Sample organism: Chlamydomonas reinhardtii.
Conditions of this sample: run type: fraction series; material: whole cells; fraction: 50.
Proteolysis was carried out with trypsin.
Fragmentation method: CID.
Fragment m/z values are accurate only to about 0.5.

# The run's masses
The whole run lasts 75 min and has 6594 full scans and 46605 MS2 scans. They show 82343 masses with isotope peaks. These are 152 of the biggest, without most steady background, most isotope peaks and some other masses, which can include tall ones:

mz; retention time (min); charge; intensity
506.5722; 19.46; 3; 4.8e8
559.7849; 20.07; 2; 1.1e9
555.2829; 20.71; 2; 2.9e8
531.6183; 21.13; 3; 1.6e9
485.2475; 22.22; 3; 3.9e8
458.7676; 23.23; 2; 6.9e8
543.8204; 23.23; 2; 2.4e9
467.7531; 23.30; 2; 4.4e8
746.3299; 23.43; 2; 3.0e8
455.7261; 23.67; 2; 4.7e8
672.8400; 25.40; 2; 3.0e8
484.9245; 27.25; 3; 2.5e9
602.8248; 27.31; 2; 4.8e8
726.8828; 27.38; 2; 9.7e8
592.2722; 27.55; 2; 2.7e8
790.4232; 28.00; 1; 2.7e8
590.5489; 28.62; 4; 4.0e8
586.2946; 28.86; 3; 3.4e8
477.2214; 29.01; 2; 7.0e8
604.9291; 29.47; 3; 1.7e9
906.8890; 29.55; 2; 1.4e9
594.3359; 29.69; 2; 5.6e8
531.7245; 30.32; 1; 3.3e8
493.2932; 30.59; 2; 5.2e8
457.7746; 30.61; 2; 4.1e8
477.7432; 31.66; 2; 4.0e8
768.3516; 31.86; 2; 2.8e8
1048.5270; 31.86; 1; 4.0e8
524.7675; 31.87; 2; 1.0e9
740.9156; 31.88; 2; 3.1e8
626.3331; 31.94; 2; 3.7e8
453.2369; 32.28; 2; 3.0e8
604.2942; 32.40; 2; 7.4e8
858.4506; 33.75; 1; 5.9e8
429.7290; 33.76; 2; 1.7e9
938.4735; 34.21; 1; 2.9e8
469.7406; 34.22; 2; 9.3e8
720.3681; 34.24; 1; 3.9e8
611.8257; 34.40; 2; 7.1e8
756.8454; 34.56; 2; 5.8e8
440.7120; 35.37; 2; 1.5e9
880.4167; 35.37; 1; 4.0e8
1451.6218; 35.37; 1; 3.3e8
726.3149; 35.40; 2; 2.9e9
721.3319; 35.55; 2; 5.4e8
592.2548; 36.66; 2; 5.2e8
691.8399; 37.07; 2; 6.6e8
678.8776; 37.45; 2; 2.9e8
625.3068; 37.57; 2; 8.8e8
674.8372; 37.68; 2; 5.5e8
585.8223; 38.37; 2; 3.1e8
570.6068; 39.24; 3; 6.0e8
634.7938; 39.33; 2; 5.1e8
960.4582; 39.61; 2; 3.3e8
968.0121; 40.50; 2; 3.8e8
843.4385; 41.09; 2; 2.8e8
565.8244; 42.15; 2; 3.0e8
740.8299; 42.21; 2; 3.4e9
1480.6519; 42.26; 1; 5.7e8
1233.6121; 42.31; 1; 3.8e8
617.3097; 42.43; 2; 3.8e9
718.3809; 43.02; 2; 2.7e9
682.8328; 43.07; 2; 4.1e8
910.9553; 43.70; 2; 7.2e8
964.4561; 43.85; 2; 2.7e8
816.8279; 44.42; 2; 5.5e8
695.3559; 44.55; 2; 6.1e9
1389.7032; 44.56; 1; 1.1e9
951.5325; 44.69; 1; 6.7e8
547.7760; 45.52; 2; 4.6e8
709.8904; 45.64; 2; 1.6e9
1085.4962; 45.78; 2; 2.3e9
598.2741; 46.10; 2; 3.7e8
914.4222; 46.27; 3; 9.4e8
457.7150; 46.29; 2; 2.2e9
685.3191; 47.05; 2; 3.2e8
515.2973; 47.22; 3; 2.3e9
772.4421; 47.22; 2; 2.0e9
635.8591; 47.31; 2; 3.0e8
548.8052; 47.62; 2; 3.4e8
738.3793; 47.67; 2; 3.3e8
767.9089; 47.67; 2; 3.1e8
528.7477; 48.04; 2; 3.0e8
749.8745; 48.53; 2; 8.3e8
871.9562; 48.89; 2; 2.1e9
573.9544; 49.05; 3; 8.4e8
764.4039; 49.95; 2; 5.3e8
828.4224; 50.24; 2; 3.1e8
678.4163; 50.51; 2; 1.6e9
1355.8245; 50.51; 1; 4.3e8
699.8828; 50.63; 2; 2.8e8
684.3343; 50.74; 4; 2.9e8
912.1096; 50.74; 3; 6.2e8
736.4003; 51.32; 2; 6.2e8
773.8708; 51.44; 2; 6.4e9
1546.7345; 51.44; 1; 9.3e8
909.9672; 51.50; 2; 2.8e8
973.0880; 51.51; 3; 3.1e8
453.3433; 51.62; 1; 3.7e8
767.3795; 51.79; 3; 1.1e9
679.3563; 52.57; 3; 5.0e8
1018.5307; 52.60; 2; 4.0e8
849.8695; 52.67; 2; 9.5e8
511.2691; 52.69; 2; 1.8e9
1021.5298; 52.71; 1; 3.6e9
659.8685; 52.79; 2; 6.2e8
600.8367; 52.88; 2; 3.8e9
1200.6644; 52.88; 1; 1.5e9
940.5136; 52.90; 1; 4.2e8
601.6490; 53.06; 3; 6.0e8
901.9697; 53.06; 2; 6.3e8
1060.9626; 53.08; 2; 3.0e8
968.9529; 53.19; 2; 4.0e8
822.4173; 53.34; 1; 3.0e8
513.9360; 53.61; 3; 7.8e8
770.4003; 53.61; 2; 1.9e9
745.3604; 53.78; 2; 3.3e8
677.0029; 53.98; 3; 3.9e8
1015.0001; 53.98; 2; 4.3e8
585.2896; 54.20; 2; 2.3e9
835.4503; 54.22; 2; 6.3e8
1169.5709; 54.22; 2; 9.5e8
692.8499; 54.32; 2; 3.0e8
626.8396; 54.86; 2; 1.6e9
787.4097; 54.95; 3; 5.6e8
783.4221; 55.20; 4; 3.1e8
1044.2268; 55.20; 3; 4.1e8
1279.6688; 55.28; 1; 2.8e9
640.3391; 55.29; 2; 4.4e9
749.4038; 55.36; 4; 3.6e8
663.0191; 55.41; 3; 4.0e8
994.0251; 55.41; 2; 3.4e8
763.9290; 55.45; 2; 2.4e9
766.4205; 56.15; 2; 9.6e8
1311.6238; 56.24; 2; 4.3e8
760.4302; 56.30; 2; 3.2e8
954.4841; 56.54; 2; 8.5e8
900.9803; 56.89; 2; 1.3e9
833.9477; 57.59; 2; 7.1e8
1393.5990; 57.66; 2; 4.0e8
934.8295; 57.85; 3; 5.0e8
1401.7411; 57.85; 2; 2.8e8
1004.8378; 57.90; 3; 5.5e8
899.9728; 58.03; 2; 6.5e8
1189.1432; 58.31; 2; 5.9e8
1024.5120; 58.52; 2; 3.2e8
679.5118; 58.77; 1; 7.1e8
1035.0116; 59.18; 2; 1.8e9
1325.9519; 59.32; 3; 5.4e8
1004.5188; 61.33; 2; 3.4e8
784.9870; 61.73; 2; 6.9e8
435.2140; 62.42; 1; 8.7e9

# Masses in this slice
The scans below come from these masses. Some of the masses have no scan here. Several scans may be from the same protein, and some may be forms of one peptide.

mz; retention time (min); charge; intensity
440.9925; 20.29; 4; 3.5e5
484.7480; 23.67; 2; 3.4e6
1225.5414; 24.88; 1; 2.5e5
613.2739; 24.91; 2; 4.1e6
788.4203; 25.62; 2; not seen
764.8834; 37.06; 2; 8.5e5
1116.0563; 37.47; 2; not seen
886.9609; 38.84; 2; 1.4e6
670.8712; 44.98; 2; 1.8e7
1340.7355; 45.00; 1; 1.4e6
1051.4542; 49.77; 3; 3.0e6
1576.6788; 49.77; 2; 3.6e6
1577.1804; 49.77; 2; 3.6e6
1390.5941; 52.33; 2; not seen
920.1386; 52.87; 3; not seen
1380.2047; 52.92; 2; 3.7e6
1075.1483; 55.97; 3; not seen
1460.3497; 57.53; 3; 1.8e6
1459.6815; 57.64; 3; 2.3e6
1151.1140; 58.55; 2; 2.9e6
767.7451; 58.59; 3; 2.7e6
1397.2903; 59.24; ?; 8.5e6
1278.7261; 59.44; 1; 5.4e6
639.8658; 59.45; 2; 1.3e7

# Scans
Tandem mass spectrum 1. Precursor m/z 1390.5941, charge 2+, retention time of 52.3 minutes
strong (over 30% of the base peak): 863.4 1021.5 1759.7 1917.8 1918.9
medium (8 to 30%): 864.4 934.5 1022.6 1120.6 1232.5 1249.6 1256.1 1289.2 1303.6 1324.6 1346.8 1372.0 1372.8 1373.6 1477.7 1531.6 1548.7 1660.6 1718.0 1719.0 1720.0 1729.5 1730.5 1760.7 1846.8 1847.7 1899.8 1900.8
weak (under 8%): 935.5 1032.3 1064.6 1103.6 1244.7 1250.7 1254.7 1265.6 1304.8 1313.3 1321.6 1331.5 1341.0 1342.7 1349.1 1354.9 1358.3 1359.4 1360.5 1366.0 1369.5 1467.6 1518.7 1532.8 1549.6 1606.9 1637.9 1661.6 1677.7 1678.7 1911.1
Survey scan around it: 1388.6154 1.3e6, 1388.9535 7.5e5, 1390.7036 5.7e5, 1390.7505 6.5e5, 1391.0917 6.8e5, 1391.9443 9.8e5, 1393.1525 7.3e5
Rank 1: EEEEEEEQAEAVEEVSAPLSSNTSSA
Estimated probability: 90%
Protein: MT4 (Q944P3)
What each peak is: y9 = 863.4 | y10 +A = 934.5 | y11 +S = 1021.5 | y12 +V = 1120.6 | y13 +E = 1249.6 | y15 +VE = 1477.7 | y16 +A = 1548.7 | y17 +E = 1677.7 | b8 = 1032.3 | b10 +AE = 1232.5 | b11 +A = 1303.6 | b13 +VE = 1531.6 | b14 +E = 1660.6 | b15 +V = 1759.7 | b16 +S = 1846.8 | b17 +A = 1917.8 | y12-NH3 = 1103.6 | b17-H2O = 1899.8 | y9 M+1 = 864.4 | y10 M+1 = 935.5 | y11 M+1 = 1022.6 | y13 M+1 = 1250.7 | b11 M+1 = 1304.8 | b13 M+1 = 1532.8 | y16 M+1 = 1549.6 | b14 M+1 = 1661.6 | y17 M+1 = 1678.7 | b15 M+1 = 1760.7 | b16 M+1 = 1847.7 | b17 M+1 = 1918.9

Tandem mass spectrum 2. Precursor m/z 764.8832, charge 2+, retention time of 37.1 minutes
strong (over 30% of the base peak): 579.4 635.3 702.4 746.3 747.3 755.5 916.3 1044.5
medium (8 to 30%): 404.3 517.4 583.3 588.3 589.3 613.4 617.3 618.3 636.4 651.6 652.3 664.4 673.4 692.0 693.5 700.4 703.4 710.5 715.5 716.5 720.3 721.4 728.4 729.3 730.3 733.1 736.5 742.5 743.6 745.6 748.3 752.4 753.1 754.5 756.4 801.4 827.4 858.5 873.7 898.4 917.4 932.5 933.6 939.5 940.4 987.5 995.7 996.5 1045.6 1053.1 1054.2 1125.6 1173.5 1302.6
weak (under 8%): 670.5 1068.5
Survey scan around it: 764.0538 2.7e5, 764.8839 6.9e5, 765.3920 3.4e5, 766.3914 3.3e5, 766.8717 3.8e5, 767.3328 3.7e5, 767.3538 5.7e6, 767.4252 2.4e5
Rank 1: LIEEGADVNALNDR
Estimated probability: 99%
Protein: Uncharacterized protein (CHLRE_16g674300v5, A8J3J0)
What each peak is: y3 +NDR = 404.3 | y4 +L = 517.4 | y5 +A = 588.3 | y6 +N = 702.4 | y7 +V = 801.4 | y8 +D = 916.3 | y9 +A = 987.5 | y10 +G = 1044.5 | y11 +E = 1173.5 | y12 +E = 1302.6 | b6 = 613.4 | b7 +D = 728.4 | b8 +V = 827.4 | b11 +NAL = 1125.6 | y8-H2O = 898.4 | precursor-H2O++ = 755.5 | y6 M+1 = 703.4 | y8 M+1 = 917.4 | y10 M+1 = 1045.6

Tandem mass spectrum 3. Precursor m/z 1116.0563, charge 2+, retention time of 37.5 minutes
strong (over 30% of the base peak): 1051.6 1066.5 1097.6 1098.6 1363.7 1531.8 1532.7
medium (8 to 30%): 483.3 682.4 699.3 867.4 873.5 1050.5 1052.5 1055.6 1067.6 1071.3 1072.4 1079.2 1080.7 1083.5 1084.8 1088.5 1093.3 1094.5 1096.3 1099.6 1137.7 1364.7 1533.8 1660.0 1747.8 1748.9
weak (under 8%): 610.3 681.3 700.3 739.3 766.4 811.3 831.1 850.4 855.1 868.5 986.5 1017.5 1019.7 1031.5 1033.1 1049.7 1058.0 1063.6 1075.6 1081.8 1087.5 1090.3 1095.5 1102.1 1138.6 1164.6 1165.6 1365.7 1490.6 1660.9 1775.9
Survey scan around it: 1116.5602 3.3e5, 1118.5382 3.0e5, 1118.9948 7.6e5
Rank 1: ELNVDGAPAPEAPASAEGAPAPAK via the M+1 peak
Estimated probability: 90%
Protein: Uncharacterized protein (CHLRE_16g674300v5, A8J3J0)
What each peak is: y5 = 483.3 | y9 = 811.3 | y12 +PAS = 1066.5 | y13 +A = 1137.7 | y15 +PE = 1363.7 | y17 +PA = 1531.8 | y17++ = 766.4 | y19 +GA = 1660.0 | b7 = 699.3 | b9 +PA = 867.4 | b11 +PE = 1093.3 | b12 +A = 1164.6 | b16 = 1490.6 | b19 +EGA = 1747.8 | y12-NH3 = 1049.7 | b6-H2O = 610.3 | b7-H2O = 681.3 | b9-NH3 = 850.4 | b11-H2O = 1075.6 | b7-NH3 or y15++ = 682.4 | b7 M+1 = 700.3 | b9 M+1 = 868.5 | y12 M+1 = 1067.6 | b11 M+1 = 1094.5 | y13 M+1 = 1138.6 | y15 M+1 = 1364.7 | y17 M+1 = 1532.7 | y19 M+1 = 1660.9 | b19 M+1 = 1748.9

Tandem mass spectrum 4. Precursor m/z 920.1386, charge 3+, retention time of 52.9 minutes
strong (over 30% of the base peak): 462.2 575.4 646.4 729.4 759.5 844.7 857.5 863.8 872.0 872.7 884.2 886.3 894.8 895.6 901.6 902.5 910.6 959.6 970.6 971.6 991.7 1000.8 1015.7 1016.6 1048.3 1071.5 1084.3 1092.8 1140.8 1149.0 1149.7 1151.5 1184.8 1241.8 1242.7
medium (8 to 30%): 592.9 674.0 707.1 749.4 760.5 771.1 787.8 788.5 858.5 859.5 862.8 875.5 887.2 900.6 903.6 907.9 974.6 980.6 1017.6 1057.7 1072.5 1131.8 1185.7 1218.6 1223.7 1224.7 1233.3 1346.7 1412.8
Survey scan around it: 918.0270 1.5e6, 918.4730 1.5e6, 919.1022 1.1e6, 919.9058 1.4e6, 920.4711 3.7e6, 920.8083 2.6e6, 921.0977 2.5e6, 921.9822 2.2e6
Rank 1: KEDEQVQITFQGNGPAGSILAIADTR
Estimated probability: 99%
Protein: MT4 (Q944P3)
What each peak is: y4 = 462.2 | y5 +I = 575.4 | y6 +A = 646.4 | y7 +L = 759.5 | y8 +I = 872.7 | y9 +S = 959.6 | y10 +G = 1016.6 | y12 +PA = 1184.8 | y12++ = 592.9 | y15 +GNG = 1412.8 | y15++ = 707.1 | y16++ +Q = 771.1 | y17++ +F = 844.7 | y18++ +T = 894.8 | y20++ +QI = 1015.7 | b6 = 729.4 | b7 +Q = 857.5 | b8 +I = 970.6 | b9 +T = 1071.5 | b10 +F = 1218.6 | b11 +Q = 1346.7 | b11++ = 674.0 | b14++ +GNG = 787.8 | b16++ +PA = 872.0 | b17++ +G = 900.6 | b19++ +SI = 1000.8 | b21++ +LA = 1092.8 | b22++ +I = 1149.0 | y13-H2O = 1223.7 | y13-NH3 = 1224.7 | b24-H2O++ = 1233.3 | y7 M+1 = 760.5 | b8 M+1 = 971.6 | y10 M+1 = 1017.6 | b9 M+1 = 1072.5 | y12 M+1 = 1185.7

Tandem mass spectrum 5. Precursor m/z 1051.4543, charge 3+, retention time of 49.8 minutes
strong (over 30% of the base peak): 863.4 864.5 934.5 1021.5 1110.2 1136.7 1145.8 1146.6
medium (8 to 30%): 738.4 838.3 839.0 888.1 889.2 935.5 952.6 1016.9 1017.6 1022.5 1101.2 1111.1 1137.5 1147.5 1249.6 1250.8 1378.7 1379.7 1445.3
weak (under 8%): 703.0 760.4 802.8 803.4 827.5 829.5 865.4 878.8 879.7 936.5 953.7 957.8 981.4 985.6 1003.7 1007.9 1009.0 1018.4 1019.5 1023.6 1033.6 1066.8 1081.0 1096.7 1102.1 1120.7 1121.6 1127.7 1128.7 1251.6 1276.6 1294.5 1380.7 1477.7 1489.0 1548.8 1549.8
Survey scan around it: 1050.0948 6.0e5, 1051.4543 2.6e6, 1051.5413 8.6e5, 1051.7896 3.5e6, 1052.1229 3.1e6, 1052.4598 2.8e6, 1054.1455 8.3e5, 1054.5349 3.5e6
Compared with scan 1, the neutral mass is about 372.17 Da heavier. The peaks in common include that scan's y9, y10, y11, y12, y13, y15 and y16.
Rank 1: SEREEEEEEEQAEAVEEVSAPLSSNTSSA
Estimated probability: 99%
Protein: MT4 (Q944P3)
What each peak is: y9 = 863.4 | y10 +A = 934.5 | y11 +S = 1021.5 | y12 +V = 1120.7 | y13 +E = 1249.6 | y14 +E = 1378.7 | y15 +V = 1477.7 | y16 +A = 1548.8 | b6 = 760.4 | b10 = 1276.6 | b12++ +QA = 738.4 | b14++ +EA = 838.3 | b15++ +V = 888.1 | b16++ +E = 952.6 | b17++ +E = 1016.9 | b19++ +VS = 1110.2 | b20++ +A = 1145.8 | b22++ +PL = 1250.8 | b26++ = 1445.3 | b19-H2O++ = 1101.2 | b20-H2O++ = 1136.7 | y9 M+1 = 864.5 | y10 M+1 = 935.5 | y11 M+1 = 1022.5 | y12 M+1 = 1121.6 | y14 M+1 = 1379.7 | y16 M+1 = 1549.8

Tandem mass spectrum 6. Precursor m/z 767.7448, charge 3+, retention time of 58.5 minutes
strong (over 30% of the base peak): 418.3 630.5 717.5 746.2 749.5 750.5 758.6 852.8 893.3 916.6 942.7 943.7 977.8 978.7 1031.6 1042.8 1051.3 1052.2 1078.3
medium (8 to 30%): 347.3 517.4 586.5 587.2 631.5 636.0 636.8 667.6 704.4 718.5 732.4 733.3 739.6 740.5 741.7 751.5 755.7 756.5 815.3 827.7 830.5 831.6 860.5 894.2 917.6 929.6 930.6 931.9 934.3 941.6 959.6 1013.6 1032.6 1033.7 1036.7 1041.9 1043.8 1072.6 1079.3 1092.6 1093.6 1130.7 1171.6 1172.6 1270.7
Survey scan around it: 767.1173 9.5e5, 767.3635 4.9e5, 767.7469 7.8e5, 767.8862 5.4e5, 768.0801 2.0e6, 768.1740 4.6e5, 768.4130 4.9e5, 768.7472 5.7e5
Rank 1: SLSEGAEVSVLVVDGTQLVAEAK
Estimated probability: 99%
Protein: MT4 (Q944P3)
What each peak is: y3 +EAK = 347.3 | y4 +A = 418.3 | y5 +V = 517.4 | y6 +L = 630.5 | y7 +Q = 758.6 | y9 +GT = 916.6 | y10 +D = 1031.6 | y11 +V = 1130.7 | y21++ = 1051.3 | b9 = 860.5 | b10 +V = 959.6 | b11 +L = 1072.6 | b12 +V = 1171.6 | b12++ = 586.5 | b13 +V = 1270.7 | b13++ = 636.0 | b18++ = 893.3 | b19++ +V = 942.7 | b21++ +AE = 1042.8 | b22++ +A = 1078.3 | y7-H2O = 740.5 | y10-H2O = 1013.6 | b10-H2O = 941.6 | b17-H2O++ = 827.7 | y6 M+1 = 631.5 | y9 M+1 = 917.6 | y10 M+1 = 1032.6 | b12 M+1 = 1172.6

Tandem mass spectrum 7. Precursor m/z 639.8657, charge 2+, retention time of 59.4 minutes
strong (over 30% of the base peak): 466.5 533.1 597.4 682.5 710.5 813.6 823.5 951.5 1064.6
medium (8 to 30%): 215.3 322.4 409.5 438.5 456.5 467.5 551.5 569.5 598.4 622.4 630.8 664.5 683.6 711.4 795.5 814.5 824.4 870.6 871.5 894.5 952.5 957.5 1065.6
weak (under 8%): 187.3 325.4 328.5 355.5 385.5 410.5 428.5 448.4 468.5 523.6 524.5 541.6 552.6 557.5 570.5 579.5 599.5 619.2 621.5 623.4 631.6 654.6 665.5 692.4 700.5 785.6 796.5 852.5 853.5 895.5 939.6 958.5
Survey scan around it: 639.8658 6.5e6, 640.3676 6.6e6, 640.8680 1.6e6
Rank 1: TLLGALLMGSFR
Estimated probability: 99%
Protein: MT4 (Q944P3)
What each peak is: y2 +FR = 322.4 | y3 +S = 409.5 | y4 +G = 466.5 | y5 +M = 597.4 | y6 +L = 710.5 | y7 +L = 823.5 | y8 +A = 894.5 | y9 +G = 951.5 | y10 +L = 1064.6 | y10++ = 533.1 | b2 +TL = 215.3 | b3 +L = 328.5 | b4 +G = 385.5 | b5 +A = 456.5 | b6 +L = 569.5 | b7 +L = 682.5 | b8 +M = 813.6 | b9 +G = 870.6 | b10 +S = 957.5 | y5-H2O = 579.5 | y6-H2O = 692.4 | b5-H2O = 438.5 | b6-H2O = 551.5 | b7-H2O = 664.5 | b8-H2O = 795.5 | b9-H2O = 852.5 | b10-H2O = 939.6 | a2 = 187.3 | a7 = 654.6 | a8 = 785.6 | precursor-H2O++ = 630.8 | y3 M+1 = 410.5 | y4 M+1 = 467.5 | b6-H2O M+1 = 552.6 | b6 M+1 = 570.5 | y5 M+1 = 598.4 | b7-H2O M+1 = 665.5 | b7 M+1 = 683.6 | y6 M+1 = 711.4 | b8-H2O M+1 = 796.5 | b8 M+1 = 814.5 | y7 M+1 = 824.4 | b9-H2O M+1 = 853.5 | b9 M+1 = 871.5 | y8 M+1 = 895.5 | y9 M+1 = 952.5 | b10 M+1 = 958.5 | y10 M+1 = 1065.6

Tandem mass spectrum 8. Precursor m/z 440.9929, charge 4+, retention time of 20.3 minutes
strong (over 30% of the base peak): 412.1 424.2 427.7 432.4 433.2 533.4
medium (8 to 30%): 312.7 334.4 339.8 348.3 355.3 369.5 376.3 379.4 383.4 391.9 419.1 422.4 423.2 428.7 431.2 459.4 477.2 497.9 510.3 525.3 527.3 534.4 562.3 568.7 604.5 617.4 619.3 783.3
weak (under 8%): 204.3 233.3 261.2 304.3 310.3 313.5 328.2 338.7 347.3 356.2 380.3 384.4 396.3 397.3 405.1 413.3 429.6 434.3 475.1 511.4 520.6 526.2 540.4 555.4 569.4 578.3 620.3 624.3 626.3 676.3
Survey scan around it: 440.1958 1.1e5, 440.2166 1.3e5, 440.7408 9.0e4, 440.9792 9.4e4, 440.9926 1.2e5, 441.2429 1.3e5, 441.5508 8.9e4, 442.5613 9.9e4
Rank 1: GKINNPAADPPLRPDGK via the M+1 peak
Estimated probability: 99%
Protein: MT4 (Q944P3)
What each peak is: y2 +GK = 204.3 | y7++ = 391.9 | y9++ +DP = 497.9 | y10++ +A = 533.4 | y12++ +PA = 617.4 | y12+++ = 412.1 | b5 = 527.3 | b6 +P = 624.3 | b6++ = 312.7 | b7++ +A = 348.3 | b5-NH3 = 510.3 | b9-H2O++ = 432.4 | y11++ or y16+++ = 568.7

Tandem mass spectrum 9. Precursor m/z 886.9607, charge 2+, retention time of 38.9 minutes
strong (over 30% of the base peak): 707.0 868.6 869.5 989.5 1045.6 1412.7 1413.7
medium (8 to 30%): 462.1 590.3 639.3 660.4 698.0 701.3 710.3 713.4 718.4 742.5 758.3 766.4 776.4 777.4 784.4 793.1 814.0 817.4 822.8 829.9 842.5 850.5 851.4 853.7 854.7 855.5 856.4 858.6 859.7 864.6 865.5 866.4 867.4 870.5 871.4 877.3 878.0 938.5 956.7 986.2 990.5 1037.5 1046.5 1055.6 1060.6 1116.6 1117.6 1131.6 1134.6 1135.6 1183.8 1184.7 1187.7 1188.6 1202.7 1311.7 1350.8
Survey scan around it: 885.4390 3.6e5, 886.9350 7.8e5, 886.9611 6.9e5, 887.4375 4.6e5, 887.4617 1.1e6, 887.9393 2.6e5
Rank 1: SPATTLAAATAVQGAGTER
Estimated probability: 90%
Protein: Lipoyl-binding domain-containing protein (CHLRE_06g278227v5, A0A2K3DPA2)
What each peak is: y4 = 462.1 | y6 +GA = 590.3 | y7 +Q = 718.4 | y8 +V = 817.4 | y10 +TA = 989.5 | y11 +A = 1060.6 | y12 +A = 1131.6 | y13 +A = 1202.7 | b8 = 713.4 | b9 +A = 784.4 | b11 +TA = 956.7 | b12 +V = 1055.6 | b13 +Q = 1183.8 | b15 +GA = 1311.7 | y7-NH3 = 701.3 | b9-H2O = 766.4 | b10-H2O = 867.4 | b11-H2O = 938.5 | b12-H2O = 1037.5 | b16-H2O = 1350.8 | precursor-H2O++ = 878.0 | y10 M+1 = 990.5 | b13 M+1 = 1184.7

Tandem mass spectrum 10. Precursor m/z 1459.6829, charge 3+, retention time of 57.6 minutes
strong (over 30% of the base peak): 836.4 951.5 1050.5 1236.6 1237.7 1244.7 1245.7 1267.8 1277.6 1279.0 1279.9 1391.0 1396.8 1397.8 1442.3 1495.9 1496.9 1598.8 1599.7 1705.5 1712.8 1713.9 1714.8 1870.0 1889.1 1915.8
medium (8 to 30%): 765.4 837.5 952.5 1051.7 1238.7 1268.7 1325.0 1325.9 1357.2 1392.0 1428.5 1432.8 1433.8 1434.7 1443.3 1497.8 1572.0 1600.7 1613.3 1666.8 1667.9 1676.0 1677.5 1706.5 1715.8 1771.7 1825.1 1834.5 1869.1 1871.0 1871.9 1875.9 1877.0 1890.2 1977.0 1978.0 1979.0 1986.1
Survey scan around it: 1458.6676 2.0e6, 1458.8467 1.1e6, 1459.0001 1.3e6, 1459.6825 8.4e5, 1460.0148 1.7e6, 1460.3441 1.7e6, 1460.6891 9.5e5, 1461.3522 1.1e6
Rank 1: EVADIIAQEGKLEVTC[+57.0215]DLC[+57.0215]QQTYNFSQGEVDAYLDAQR
Estimated probability: 90%
Protein: MT4 (Q944P3)
What each peak is: y6 = 765.4 | y7 +A = 836.4 | y8 +D = 951.5 | y9 +V = 1050.5 | y11 +GE = 1236.6 | y14 +FSQ = 1598.8 | y15 +N = 1712.8 | y16 +Y = 1875.9 | y17 +T = 1977.0 | y23++ = 1391.0 | y32++ = 1869.1 | b12 = 1267.8 | b13 +E = 1396.8 | b14 +V = 1495.9 | b17 +TC[+57.0215]D = 1871.9 | b30++ = 1713.9 | b31++ +D = 1771.7 | y13-NH3 = 1434.7 | y24-H2O++ = 1432.8 | y7 M+1 = 837.5 | y9 M+1 = 1051.7 | b12 M+1 = 1268.7 | b13 M+1 = 1397.8 | y16 M+1 = 1877.0 | y17 M+1 = 1978.0

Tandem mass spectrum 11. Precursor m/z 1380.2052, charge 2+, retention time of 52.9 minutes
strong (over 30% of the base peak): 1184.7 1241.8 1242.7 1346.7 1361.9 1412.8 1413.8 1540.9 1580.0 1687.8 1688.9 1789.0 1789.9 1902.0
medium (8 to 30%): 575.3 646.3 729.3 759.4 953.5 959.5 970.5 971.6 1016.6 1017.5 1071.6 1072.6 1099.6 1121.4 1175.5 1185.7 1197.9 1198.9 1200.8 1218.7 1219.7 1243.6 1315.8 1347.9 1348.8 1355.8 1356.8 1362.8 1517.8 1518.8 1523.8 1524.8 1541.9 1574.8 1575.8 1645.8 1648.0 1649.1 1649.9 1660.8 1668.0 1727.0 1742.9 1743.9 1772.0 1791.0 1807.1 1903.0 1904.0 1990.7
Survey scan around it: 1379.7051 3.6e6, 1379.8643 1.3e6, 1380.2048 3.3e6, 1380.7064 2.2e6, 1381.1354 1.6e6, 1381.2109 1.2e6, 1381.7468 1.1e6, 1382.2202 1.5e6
Rank 1: KEDEQVQITFQGNGPAGSILAIADTR via the M+1 peak
Estimated probability: 95%
Protein: MT4 (Q944P3)
What each peak is: y5 = 575.3 | y6 +A = 646.3 | y9 +SIL = 959.5 | y10 +G = 1016.6 | y12 +PA = 1184.7 | y13 +G = 1241.8 | y14 +N = 1355.8 | y15 +G = 1412.8 | y16 +Q = 1540.9 | y17 +F = 1687.8 | y18 +T = 1789.0 | y19 +I = 1902.0 | y25++ = 1315.8 | b6 = 729.3 | b8 +QI = 970.5 | b9 +T = 1071.6 | b10 +F = 1218.7 | b11 +Q = 1346.7 | b13 +GN = 1517.8 | b14 +G = 1574.8 | b16 +PA = 1742.9 | y16-NH3 = 1523.8 | y18-NH3 = 1772.0 | b8-NH3 = 953.5 | y7 or b13++ = 759.4 | b8 M+1 = 971.6 | y10 M+1 = 1017.5 | y12 M+1 = 1185.7 | b10 M+1 = 1219.7 | y13 M+1 = 1242.7 | b11 M+1 = 1347.9 | y14 M+1 = 1356.8 | y15 M+1 = 1413.8 | b13 M+1 = 1518.8 | y16-NH3 M+1 = 1524.8 | y16 M+1 = 1541.9 | b14 M+1 = 1575.8 | y17 M+1 = 1688.9 | b16 M+1 = 1743.9 | y18 M+1 = 1789.9 | y19 M+1 = 1903.0

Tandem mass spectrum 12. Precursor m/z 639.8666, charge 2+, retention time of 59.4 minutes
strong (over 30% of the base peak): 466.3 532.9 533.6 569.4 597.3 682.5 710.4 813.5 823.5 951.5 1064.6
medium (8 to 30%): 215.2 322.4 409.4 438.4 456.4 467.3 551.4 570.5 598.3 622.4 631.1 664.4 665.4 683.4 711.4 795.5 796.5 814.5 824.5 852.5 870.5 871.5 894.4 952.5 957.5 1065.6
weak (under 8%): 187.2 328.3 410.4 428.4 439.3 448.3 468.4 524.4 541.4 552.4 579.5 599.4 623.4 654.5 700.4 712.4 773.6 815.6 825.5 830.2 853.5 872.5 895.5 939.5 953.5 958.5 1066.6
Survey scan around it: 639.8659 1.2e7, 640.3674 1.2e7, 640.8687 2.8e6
The same precursor as scan 7 and at about the same time. The peaks in common include that scan's y4, y5, y6, y7, y8, y9, y10 and y10++.
Rank 1: TLLGALLMGSFR
Estimated probability: 99%
Protein: MT4 (Q944P3)
What each peak is: y2 +FR = 322.4 | y3 +S = 409.4 | y4 +G = 466.3 | y5 +M = 597.3 | y6 +L = 710.4 | y7 +L = 823.5 | y8 +A = 894.4 | y9 +G = 951.5 | y10 +L = 1064.6 | y10++ = 532.9 | b2 +TL = 215.2 | b3 +L = 328.3 | b5 +GA = 456.4 | b6 +L = 569.4 | b7 +L = 682.5 | b8 +M = 813.5 | b9 +G = 870.5 | b10 +S = 957.5 | y4-H2O = 448.3 | b5-H2O = 438.4 | b6-H2O = 551.4 | b7-H2O = 664.4 | b8-H2O = 795.5 | b9-H2O = 852.5 | b10-H2O = 939.5 | a2 = 187.2 | a5 = 428.4 | a6 = 541.4 | a7 = 654.5 | precursor-H2O++ = 631.1 | y3 M+1 = 410.4 | b5-H2O M+1 = 439.3 | y4 M+1 = 467.3 | b6 M+1 = 570.5 | y5 M+1 = 598.3 | b7-H2O M+1 = 665.4 | b7 M+1 = 683.4 | y6 M+1 = 711.4 | b8-H2O M+1 = 796.5 | b8 M+1 = 814.5 | y7 M+1 = 824.5 | b9-H2O M+1 = 853.5 | b9 M+1 = 871.5 | y8 M+1 = 895.5 | y9 M+1 = 952.5 | b10 M+1 = 958.5 | y10 M+1 = 1065.6

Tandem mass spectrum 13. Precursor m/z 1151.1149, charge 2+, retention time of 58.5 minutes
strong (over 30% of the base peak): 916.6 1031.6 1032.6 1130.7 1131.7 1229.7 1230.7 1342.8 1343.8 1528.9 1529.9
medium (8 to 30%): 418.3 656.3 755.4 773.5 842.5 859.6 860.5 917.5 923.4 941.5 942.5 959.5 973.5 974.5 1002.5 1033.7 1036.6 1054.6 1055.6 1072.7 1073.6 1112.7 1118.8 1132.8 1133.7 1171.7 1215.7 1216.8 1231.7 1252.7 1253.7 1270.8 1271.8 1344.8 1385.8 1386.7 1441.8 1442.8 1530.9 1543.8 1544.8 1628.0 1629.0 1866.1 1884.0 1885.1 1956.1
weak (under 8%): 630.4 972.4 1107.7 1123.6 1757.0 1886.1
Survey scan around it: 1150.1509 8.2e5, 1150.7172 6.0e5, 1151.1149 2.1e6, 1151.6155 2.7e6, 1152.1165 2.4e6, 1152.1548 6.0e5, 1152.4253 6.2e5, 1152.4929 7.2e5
The same neutral mass as scan 6, in a different charge state and at about the same time. Recurring here: that scan's b11, b12, b13, y4, y6, y9, y10 and y11.
Rank 1: SLSEGAEVSVLVVDGTQLVAEAK
Estimated probability: 99%
Protein: MT4 (Q944P3)
What each peak is: y4 = 418.3 | y6 +LV = 630.4 | y8 +TQ = 859.6 | y9 +G = 916.6 | y10 +D = 1031.6 | y11 +V = 1130.7 | y12 +V = 1229.7 | y13 +L = 1342.8 | y14 +V = 1441.8 | y15 +S = 1528.9 | y16 +V = 1628.0 | y19 +GAE = 1885.1 | y22++ +LSE = 1107.7 | b8 = 773.5 | b9 +S = 860.5 | b10 +V = 959.5 | b11 +L = 1072.7 | b12 +V = 1171.7 | b13 +V = 1270.8 | b14 +D = 1385.8 | b16 +GT = 1543.8 | b19 +QLV = 1884.0 | y11-H2O = 1112.7 | b7-H2O = 656.3 | b8-H2O = 755.4 | b10-H2O = 941.5 | b11-H2O = 1054.6 | b13-H2O = 1252.7 | b19-H2O = 1866.1 | y8-NH3 or b9-H2O = 842.5 | y9 M+1 = 917.5 | b10-H2O M+1 = 942.5 | y10 M+1 = 1032.6 | b11-H2O M+1 = 1055.6 | b11 M+1 = 1073.6 | y11 M+1 = 1131.7 | y12 M+1 = 1230.7 | b13-H2O M+1 = 1253.7 | b13 M+1 = 1271.8 | y13 M+1 = 1343.8 | b14 M+1 = 1386.7 | y15 M+1 = 1529.9 | b16 M+1 = 1544.8 | y16 M+1 = 1629.0 | y19 M+1 = 1886.1

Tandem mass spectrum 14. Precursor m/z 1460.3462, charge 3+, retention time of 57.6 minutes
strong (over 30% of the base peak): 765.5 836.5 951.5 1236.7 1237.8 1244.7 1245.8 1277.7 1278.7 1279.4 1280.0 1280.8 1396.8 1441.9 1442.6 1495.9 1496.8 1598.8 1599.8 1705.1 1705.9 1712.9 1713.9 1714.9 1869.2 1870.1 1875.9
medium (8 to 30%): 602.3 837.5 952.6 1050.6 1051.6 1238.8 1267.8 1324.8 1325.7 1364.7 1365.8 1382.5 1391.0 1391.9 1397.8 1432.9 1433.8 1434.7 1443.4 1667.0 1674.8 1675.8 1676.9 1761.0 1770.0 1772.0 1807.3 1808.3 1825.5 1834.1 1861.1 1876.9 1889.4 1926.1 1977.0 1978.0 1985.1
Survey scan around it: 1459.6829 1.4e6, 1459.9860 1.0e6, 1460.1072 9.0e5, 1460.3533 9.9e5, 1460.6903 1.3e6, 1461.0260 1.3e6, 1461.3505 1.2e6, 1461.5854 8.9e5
Rank 1: EVADIIAQEGKLEVTC[+57.0215]DLC[+57.0215]QQTYN[+0.9840]FSQGEVDAYLDAQR via the M+1 peak
Estimated probability: 35%
Could also be: EVADIIAQEGKLEVTC[+57.0215]DLC[+57.0215]Q[+0.9840]QTYNFSQGEVDAYLDAQR via the M+1 peak, 25%; EVADIIAQEGKLEVTC[+57.0215]DLC[+57.0215]QQ[+0.9840]TYNFSQGEVDAYLDAQR via the M+1 peak, 20%
Protein: MT4 (Q944P3)
What each peak is (first sequence): y5 = 602.3 | y6 +Y = 765.5 | y7 +A = 836.5 | y8 +D = 951.5 | y9 +V = 1050.6 | y11 +GE = 1236.7 | y12 +Q = 1364.7 | y14 +FS = 1598.8 | y15 +N[+0.9840] = 1713.9 | y16 +Y = 1876.9 | y17 +T = 1978.0 | y30++ = 1770.0 | y31++ +Q = 1834.1 | y32++ +A = 1869.2 | y33++ +I = 1926.1 | b12 = 1267.8 | b13 +E = 1396.8 | b14 +V = 1495.9 | b18 = 1985.1 | b24++ = 1391.0 | b31++ = 1772.0 | b32++ +A = 1807.3 | y30-H2O++ = 1761.0 | y7 M+1 = 837.5 | y8 M+1 = 952.6 | y9 M+1 = 1051.6 | y11 M+1 = 1237.8 | y12 M+1 = 1365.8 | b13 M+1 = 1397.8 | b14 M+1 = 1496.8 | y14 M+1 = 1599.8 | y15 M+1 = 1714.9

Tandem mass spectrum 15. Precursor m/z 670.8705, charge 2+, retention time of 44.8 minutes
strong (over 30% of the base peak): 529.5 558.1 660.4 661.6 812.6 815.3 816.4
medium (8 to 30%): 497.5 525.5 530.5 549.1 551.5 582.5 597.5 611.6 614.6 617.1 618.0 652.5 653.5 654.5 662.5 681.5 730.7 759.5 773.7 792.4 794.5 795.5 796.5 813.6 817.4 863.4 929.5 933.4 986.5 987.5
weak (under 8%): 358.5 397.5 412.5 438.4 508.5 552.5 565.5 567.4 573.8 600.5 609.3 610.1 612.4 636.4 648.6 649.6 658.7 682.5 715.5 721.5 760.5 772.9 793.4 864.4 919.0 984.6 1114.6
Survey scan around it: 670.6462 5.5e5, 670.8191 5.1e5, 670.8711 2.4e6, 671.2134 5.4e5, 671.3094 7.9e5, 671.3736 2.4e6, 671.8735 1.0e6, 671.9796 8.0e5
Rank 1: ILQGLGVMPGAER
Estimated probability: 99%
Protein: MT4 (Q944P3)
What each peak is: y5 = 529.5 | y6 +M = 660.4 | y7 +V = 759.5 | y8 +G = 816.4 | y9 +L = 929.5 | y10 +G = 986.5 | y11 +Q = 1114.6 | y11++ = 558.1 | y12++ +L = 614.6 | b4 = 412.5 | b5 +L = 525.5 | b6 +G = 582.5 | b7 +V = 681.5 | b8 +M = 812.6 | b5-NH3 = 508.5 | b6-NH3 = 565.5 | b8-H2O = 794.5 | b8-NH3 = 795.5 | a5 = 497.5 | y5 M+1 = 530.5 | y6 M+1 = 661.6 | y7 M+1 = 760.5 | b8 M+1 = 813.6 | y8 M+1 = 817.4 | y10 M+1 = 987.5

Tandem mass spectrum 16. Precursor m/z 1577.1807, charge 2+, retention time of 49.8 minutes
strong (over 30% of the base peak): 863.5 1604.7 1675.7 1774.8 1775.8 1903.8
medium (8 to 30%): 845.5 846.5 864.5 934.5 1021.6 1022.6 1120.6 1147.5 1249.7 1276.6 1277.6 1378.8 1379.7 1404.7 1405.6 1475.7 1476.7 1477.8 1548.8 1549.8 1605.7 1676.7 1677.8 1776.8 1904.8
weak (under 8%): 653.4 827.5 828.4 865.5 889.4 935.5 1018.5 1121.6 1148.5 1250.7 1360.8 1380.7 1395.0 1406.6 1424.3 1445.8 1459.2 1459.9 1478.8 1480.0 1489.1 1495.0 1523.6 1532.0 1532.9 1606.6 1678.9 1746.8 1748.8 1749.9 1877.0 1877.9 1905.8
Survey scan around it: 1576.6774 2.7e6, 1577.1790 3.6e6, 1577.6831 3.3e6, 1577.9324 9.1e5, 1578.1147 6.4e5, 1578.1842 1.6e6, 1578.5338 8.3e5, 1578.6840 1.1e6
Rank 1: SEREEEEEEEQAEAVEEVSAPLSSNTSSA via the M+1 peak
Estimated probability: 98%
Protein: MT4 (Q944P3)
What each peak is: y7 = 653.4 | y9 +PL = 863.5 | y10 +A = 934.5 | y11 +S = 1021.6 | y12 +V = 1120.6 | y13 +E = 1249.7 | y14 +E = 1378.8 | y15 +V = 1477.8 | y16 +A = 1548.8 | y17 +E = 1677.8 | y18 +A = 1748.8 | y19 +Q = 1877.0 | b7 = 889.4 | b8 +E = 1018.5 | b9 +E = 1147.5 | b10 +E = 1276.6 | b11 +Q = 1404.7 | b12 +A = 1475.7 | b13 +E = 1604.7 | b14 +A = 1675.7 | b15 +V = 1774.8 | b16 +E = 1903.8 | y9-H2O = 845.5 | y14-H2O = 1360.8 | a15 = 1746.8 | y9 M+1 = 864.5 | y10 M+1 = 935.5 | y11 M+1 = 1022.6 | y12 M+1 = 1121.6 | b9 M+1 = 1148.5 | y13 M+1 = 1250.7 | b10 M+1 = 1277.6 | y14 M+1 = 1379.7 | b11 M+1 = 1405.6 | b12 M+1 = 1476.7 | y15 M+1 = 1478.8 | y16 M+1 = 1549.8 | b13 M+1 = 1605.7 | b14 M+1 = 1676.7 | y17 M+1 = 1678.9 | y18 M+1 = 1749.9 | b15 M+1 = 1775.8 | y19 M+1 = 1877.9 | b16 M+1 = 1904.8

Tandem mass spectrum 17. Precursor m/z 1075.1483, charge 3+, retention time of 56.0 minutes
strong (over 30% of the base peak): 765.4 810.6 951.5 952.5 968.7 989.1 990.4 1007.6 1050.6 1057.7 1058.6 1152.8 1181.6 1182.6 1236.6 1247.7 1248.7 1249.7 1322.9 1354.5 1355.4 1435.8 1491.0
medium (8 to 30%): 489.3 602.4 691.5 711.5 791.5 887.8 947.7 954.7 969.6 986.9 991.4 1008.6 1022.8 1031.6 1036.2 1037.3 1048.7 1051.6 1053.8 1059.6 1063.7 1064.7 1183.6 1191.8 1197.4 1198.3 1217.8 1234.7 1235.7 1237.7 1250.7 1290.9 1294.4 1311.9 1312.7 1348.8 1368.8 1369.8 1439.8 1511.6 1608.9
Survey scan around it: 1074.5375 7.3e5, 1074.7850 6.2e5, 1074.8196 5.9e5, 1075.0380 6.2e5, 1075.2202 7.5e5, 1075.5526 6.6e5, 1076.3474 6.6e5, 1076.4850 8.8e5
Relative to scan 10, this peptide measures about 1153.60 Da lighter. Recurring here: scan 10's y6, y8, y9 and y11.
Rank 1: LEVTC[+57.0215]DLC[+57.0215]QQTYNFSQGEVDAYLDAQR
Estimated probability: 90%
Protein: MT4 (Q944P3)
What each peak is: y4 = 489.3 | y5 +L = 602.4 | y6 +Y = 765.4 | y8 +DA = 951.5 | y9 +V = 1050.6 | y11 +GE = 1236.6 | y17++ = 989.1 | y20++ +C[+57.0215]QQ = 1197.4 | y25++ = 1491.0 | b10 = 1247.7 | b12 +TY = 1511.6 | b22++ = 1311.9 | y9 M+1 = 1051.6 | y11 M+1 = 1237.7

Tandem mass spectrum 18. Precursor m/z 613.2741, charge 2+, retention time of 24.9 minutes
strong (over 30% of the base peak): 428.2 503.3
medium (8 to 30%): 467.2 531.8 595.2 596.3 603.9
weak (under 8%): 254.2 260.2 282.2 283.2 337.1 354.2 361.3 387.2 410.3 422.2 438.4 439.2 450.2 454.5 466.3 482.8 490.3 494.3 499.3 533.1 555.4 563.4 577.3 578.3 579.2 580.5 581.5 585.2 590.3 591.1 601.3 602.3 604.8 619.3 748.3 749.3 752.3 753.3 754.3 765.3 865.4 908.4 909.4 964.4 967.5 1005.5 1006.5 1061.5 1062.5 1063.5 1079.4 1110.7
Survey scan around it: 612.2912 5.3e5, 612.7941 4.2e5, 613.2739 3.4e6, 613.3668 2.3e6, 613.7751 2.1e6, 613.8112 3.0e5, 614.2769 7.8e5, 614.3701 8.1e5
Rank 1: YGPC[+57.0215]EEETLK
Estimated probability: 99%
Protein: MT4 (Q944P3)
What each peak is: y2 +LK = 260.2 | y4 +ET = 490.3 | y6 +EE = 748.3 | y7 +C[+57.0215] = 908.4 | y8 +P = 1005.5 | y8++ = 503.3 | y9 +G = 1062.5 | y9++ = 531.8 | y5-H2O = 601.3 | y8-H2O++ = 494.3 | a4 = 450.2 | precursor-H2O++ = 603.9 | y6 M+1 = 749.3 | y7 M+1 = 909.4 | y8 M+1 = 1006.5 | y9 M+1 = 1063.5

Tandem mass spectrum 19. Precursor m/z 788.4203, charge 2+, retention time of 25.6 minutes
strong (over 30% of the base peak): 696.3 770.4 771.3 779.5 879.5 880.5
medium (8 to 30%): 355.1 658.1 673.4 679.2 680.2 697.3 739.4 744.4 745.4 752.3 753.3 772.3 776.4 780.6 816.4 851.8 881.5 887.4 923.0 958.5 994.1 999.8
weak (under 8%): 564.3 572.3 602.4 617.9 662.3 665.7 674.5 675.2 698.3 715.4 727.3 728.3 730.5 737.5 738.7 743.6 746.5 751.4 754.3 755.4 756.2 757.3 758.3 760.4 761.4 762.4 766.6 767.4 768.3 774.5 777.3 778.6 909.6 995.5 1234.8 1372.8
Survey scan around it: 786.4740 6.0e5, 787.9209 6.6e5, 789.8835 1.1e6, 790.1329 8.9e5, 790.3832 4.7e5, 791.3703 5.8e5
Rank 1: INNPAADPPLRPDGK via the M+1 peak
Estimated probability: 25%
Could also be: IN[+0.9840]NPAADPPLRPDGK, 5%
The 1 Da shift has two readings: isotope or deamidation.
Protein: MT4 (Q944P3), if the peptide is right
What each peak is (first sequence): y5 = 572.3 | y8 +PPL = 879.5 | b7 = 696.3 | b6-NH3 = 564.3 | b7-NH3 = 679.2 | b8-NH3 = 776.4 | b8-NH3 M+1 = 777.3

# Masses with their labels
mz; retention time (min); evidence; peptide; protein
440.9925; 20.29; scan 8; GKINNPAADPPLRPDGK via the M+1 peak; MT4 (Q944P3)
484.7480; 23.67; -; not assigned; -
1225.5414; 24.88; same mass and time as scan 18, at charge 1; YGPC[+57.0215]EEETLK; MT4 (Q944P3)
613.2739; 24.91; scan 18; YGPC[+57.0215]EEETLK; MT4 (Q944P3)
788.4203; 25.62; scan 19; INNPAADPPLRPDGK via the M+1 peak (only a guess); MT4 (Q944P3), if the peptide is right
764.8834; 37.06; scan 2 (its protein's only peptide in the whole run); LIEEGADVNALNDR; Uncharacterized protein (A8J3J0) (rests on one peptide)
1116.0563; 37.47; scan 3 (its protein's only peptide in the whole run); ELNVDGAPAPEAPASAEGAPAPAK via the M+1 peak; Uncharacterized protein (A8J3J0) (rests on one peptide)
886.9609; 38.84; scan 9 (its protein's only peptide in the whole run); SPATTLAAATAVQGAGTER; Lipoyl-binding domain-containing protein (A0A2K3DPA2) (rests on one peptide)
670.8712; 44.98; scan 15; ILQGLGVMPGAER; MT4 (Q944P3)
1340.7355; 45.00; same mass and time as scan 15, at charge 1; ILQGLGVMPGAER; MT4 (Q944P3)
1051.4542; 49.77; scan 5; SEREEEEEEEQAEAVEEVSAPLSSNTSSA; MT4 (Q944P3)
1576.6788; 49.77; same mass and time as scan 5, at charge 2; SEREEEEEEEQAEAVEEVSAPLSSNTSSA; MT4 (Q944P3)
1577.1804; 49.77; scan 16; SEREEEEEEEQAEAVEEVSAPLSSNTSSA via the M+1 peak; MT4 (Q944P3)
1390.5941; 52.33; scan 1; EEEEEEEQAEAVEEVSAPLSSNTSSA; MT4 (Q944P3)
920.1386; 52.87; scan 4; KEDEQVQITFQGNGPAGSILAIADTR; MT4 (Q944P3)
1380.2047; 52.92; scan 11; KEDEQVQITFQGNGPAGSILAIADTR via the M+1 peak; MT4 (Q944P3)
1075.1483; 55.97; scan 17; LEVTC[+57.0215]DLC[+57.0215]QQTYNFSQGEVDAYLDAQR; MT4 (Q944P3)
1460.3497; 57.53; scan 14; EVADIIAQEGKLEVTC[+57.0215]DLC[+57.0215]QQTYN[+0.9840]FSQGEVDAYLDAQR via the M+1 peak (uncertain); MT4 (Q944P3)
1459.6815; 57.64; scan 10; EVADIIAQEGKLEVTC[+57.0215]DLC[+57.0215]QQTYNFSQGEVDAYLDAQR; MT4 (Q944P3)
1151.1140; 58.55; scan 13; SLSEGAEVSVLVVDGTQLVAEAK; MT4 (Q944P3)
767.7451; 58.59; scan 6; SLSEGAEVSVLVVDGTQLVAEAK; MT4 (Q944P3)
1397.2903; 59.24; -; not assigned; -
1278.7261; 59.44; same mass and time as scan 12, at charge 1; TLLGALLMGSFR; MT4 (Q944P3)
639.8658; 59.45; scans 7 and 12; TLLGALLMGSFR; MT4 (Q944P3)

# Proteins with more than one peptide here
- Scans 1, 4, 5, 6, 7, 8, 10, 11, 12, 13, 14, 15, 16, 17 and 18: 10 peptides of MT4 (Q944P3). These scans cover residues 43-65, 81-118, 123-139, 254-266, 271-280 and 294-360 of its 360 residues. Scan 19 may belong here too.
- Scans 2 and 3: 2 peptides of Uncharacterized protein (CHLRE_16g674300v5, A8J3J0). These scans cover residues 148-171 and 192-205 of its 309 residues.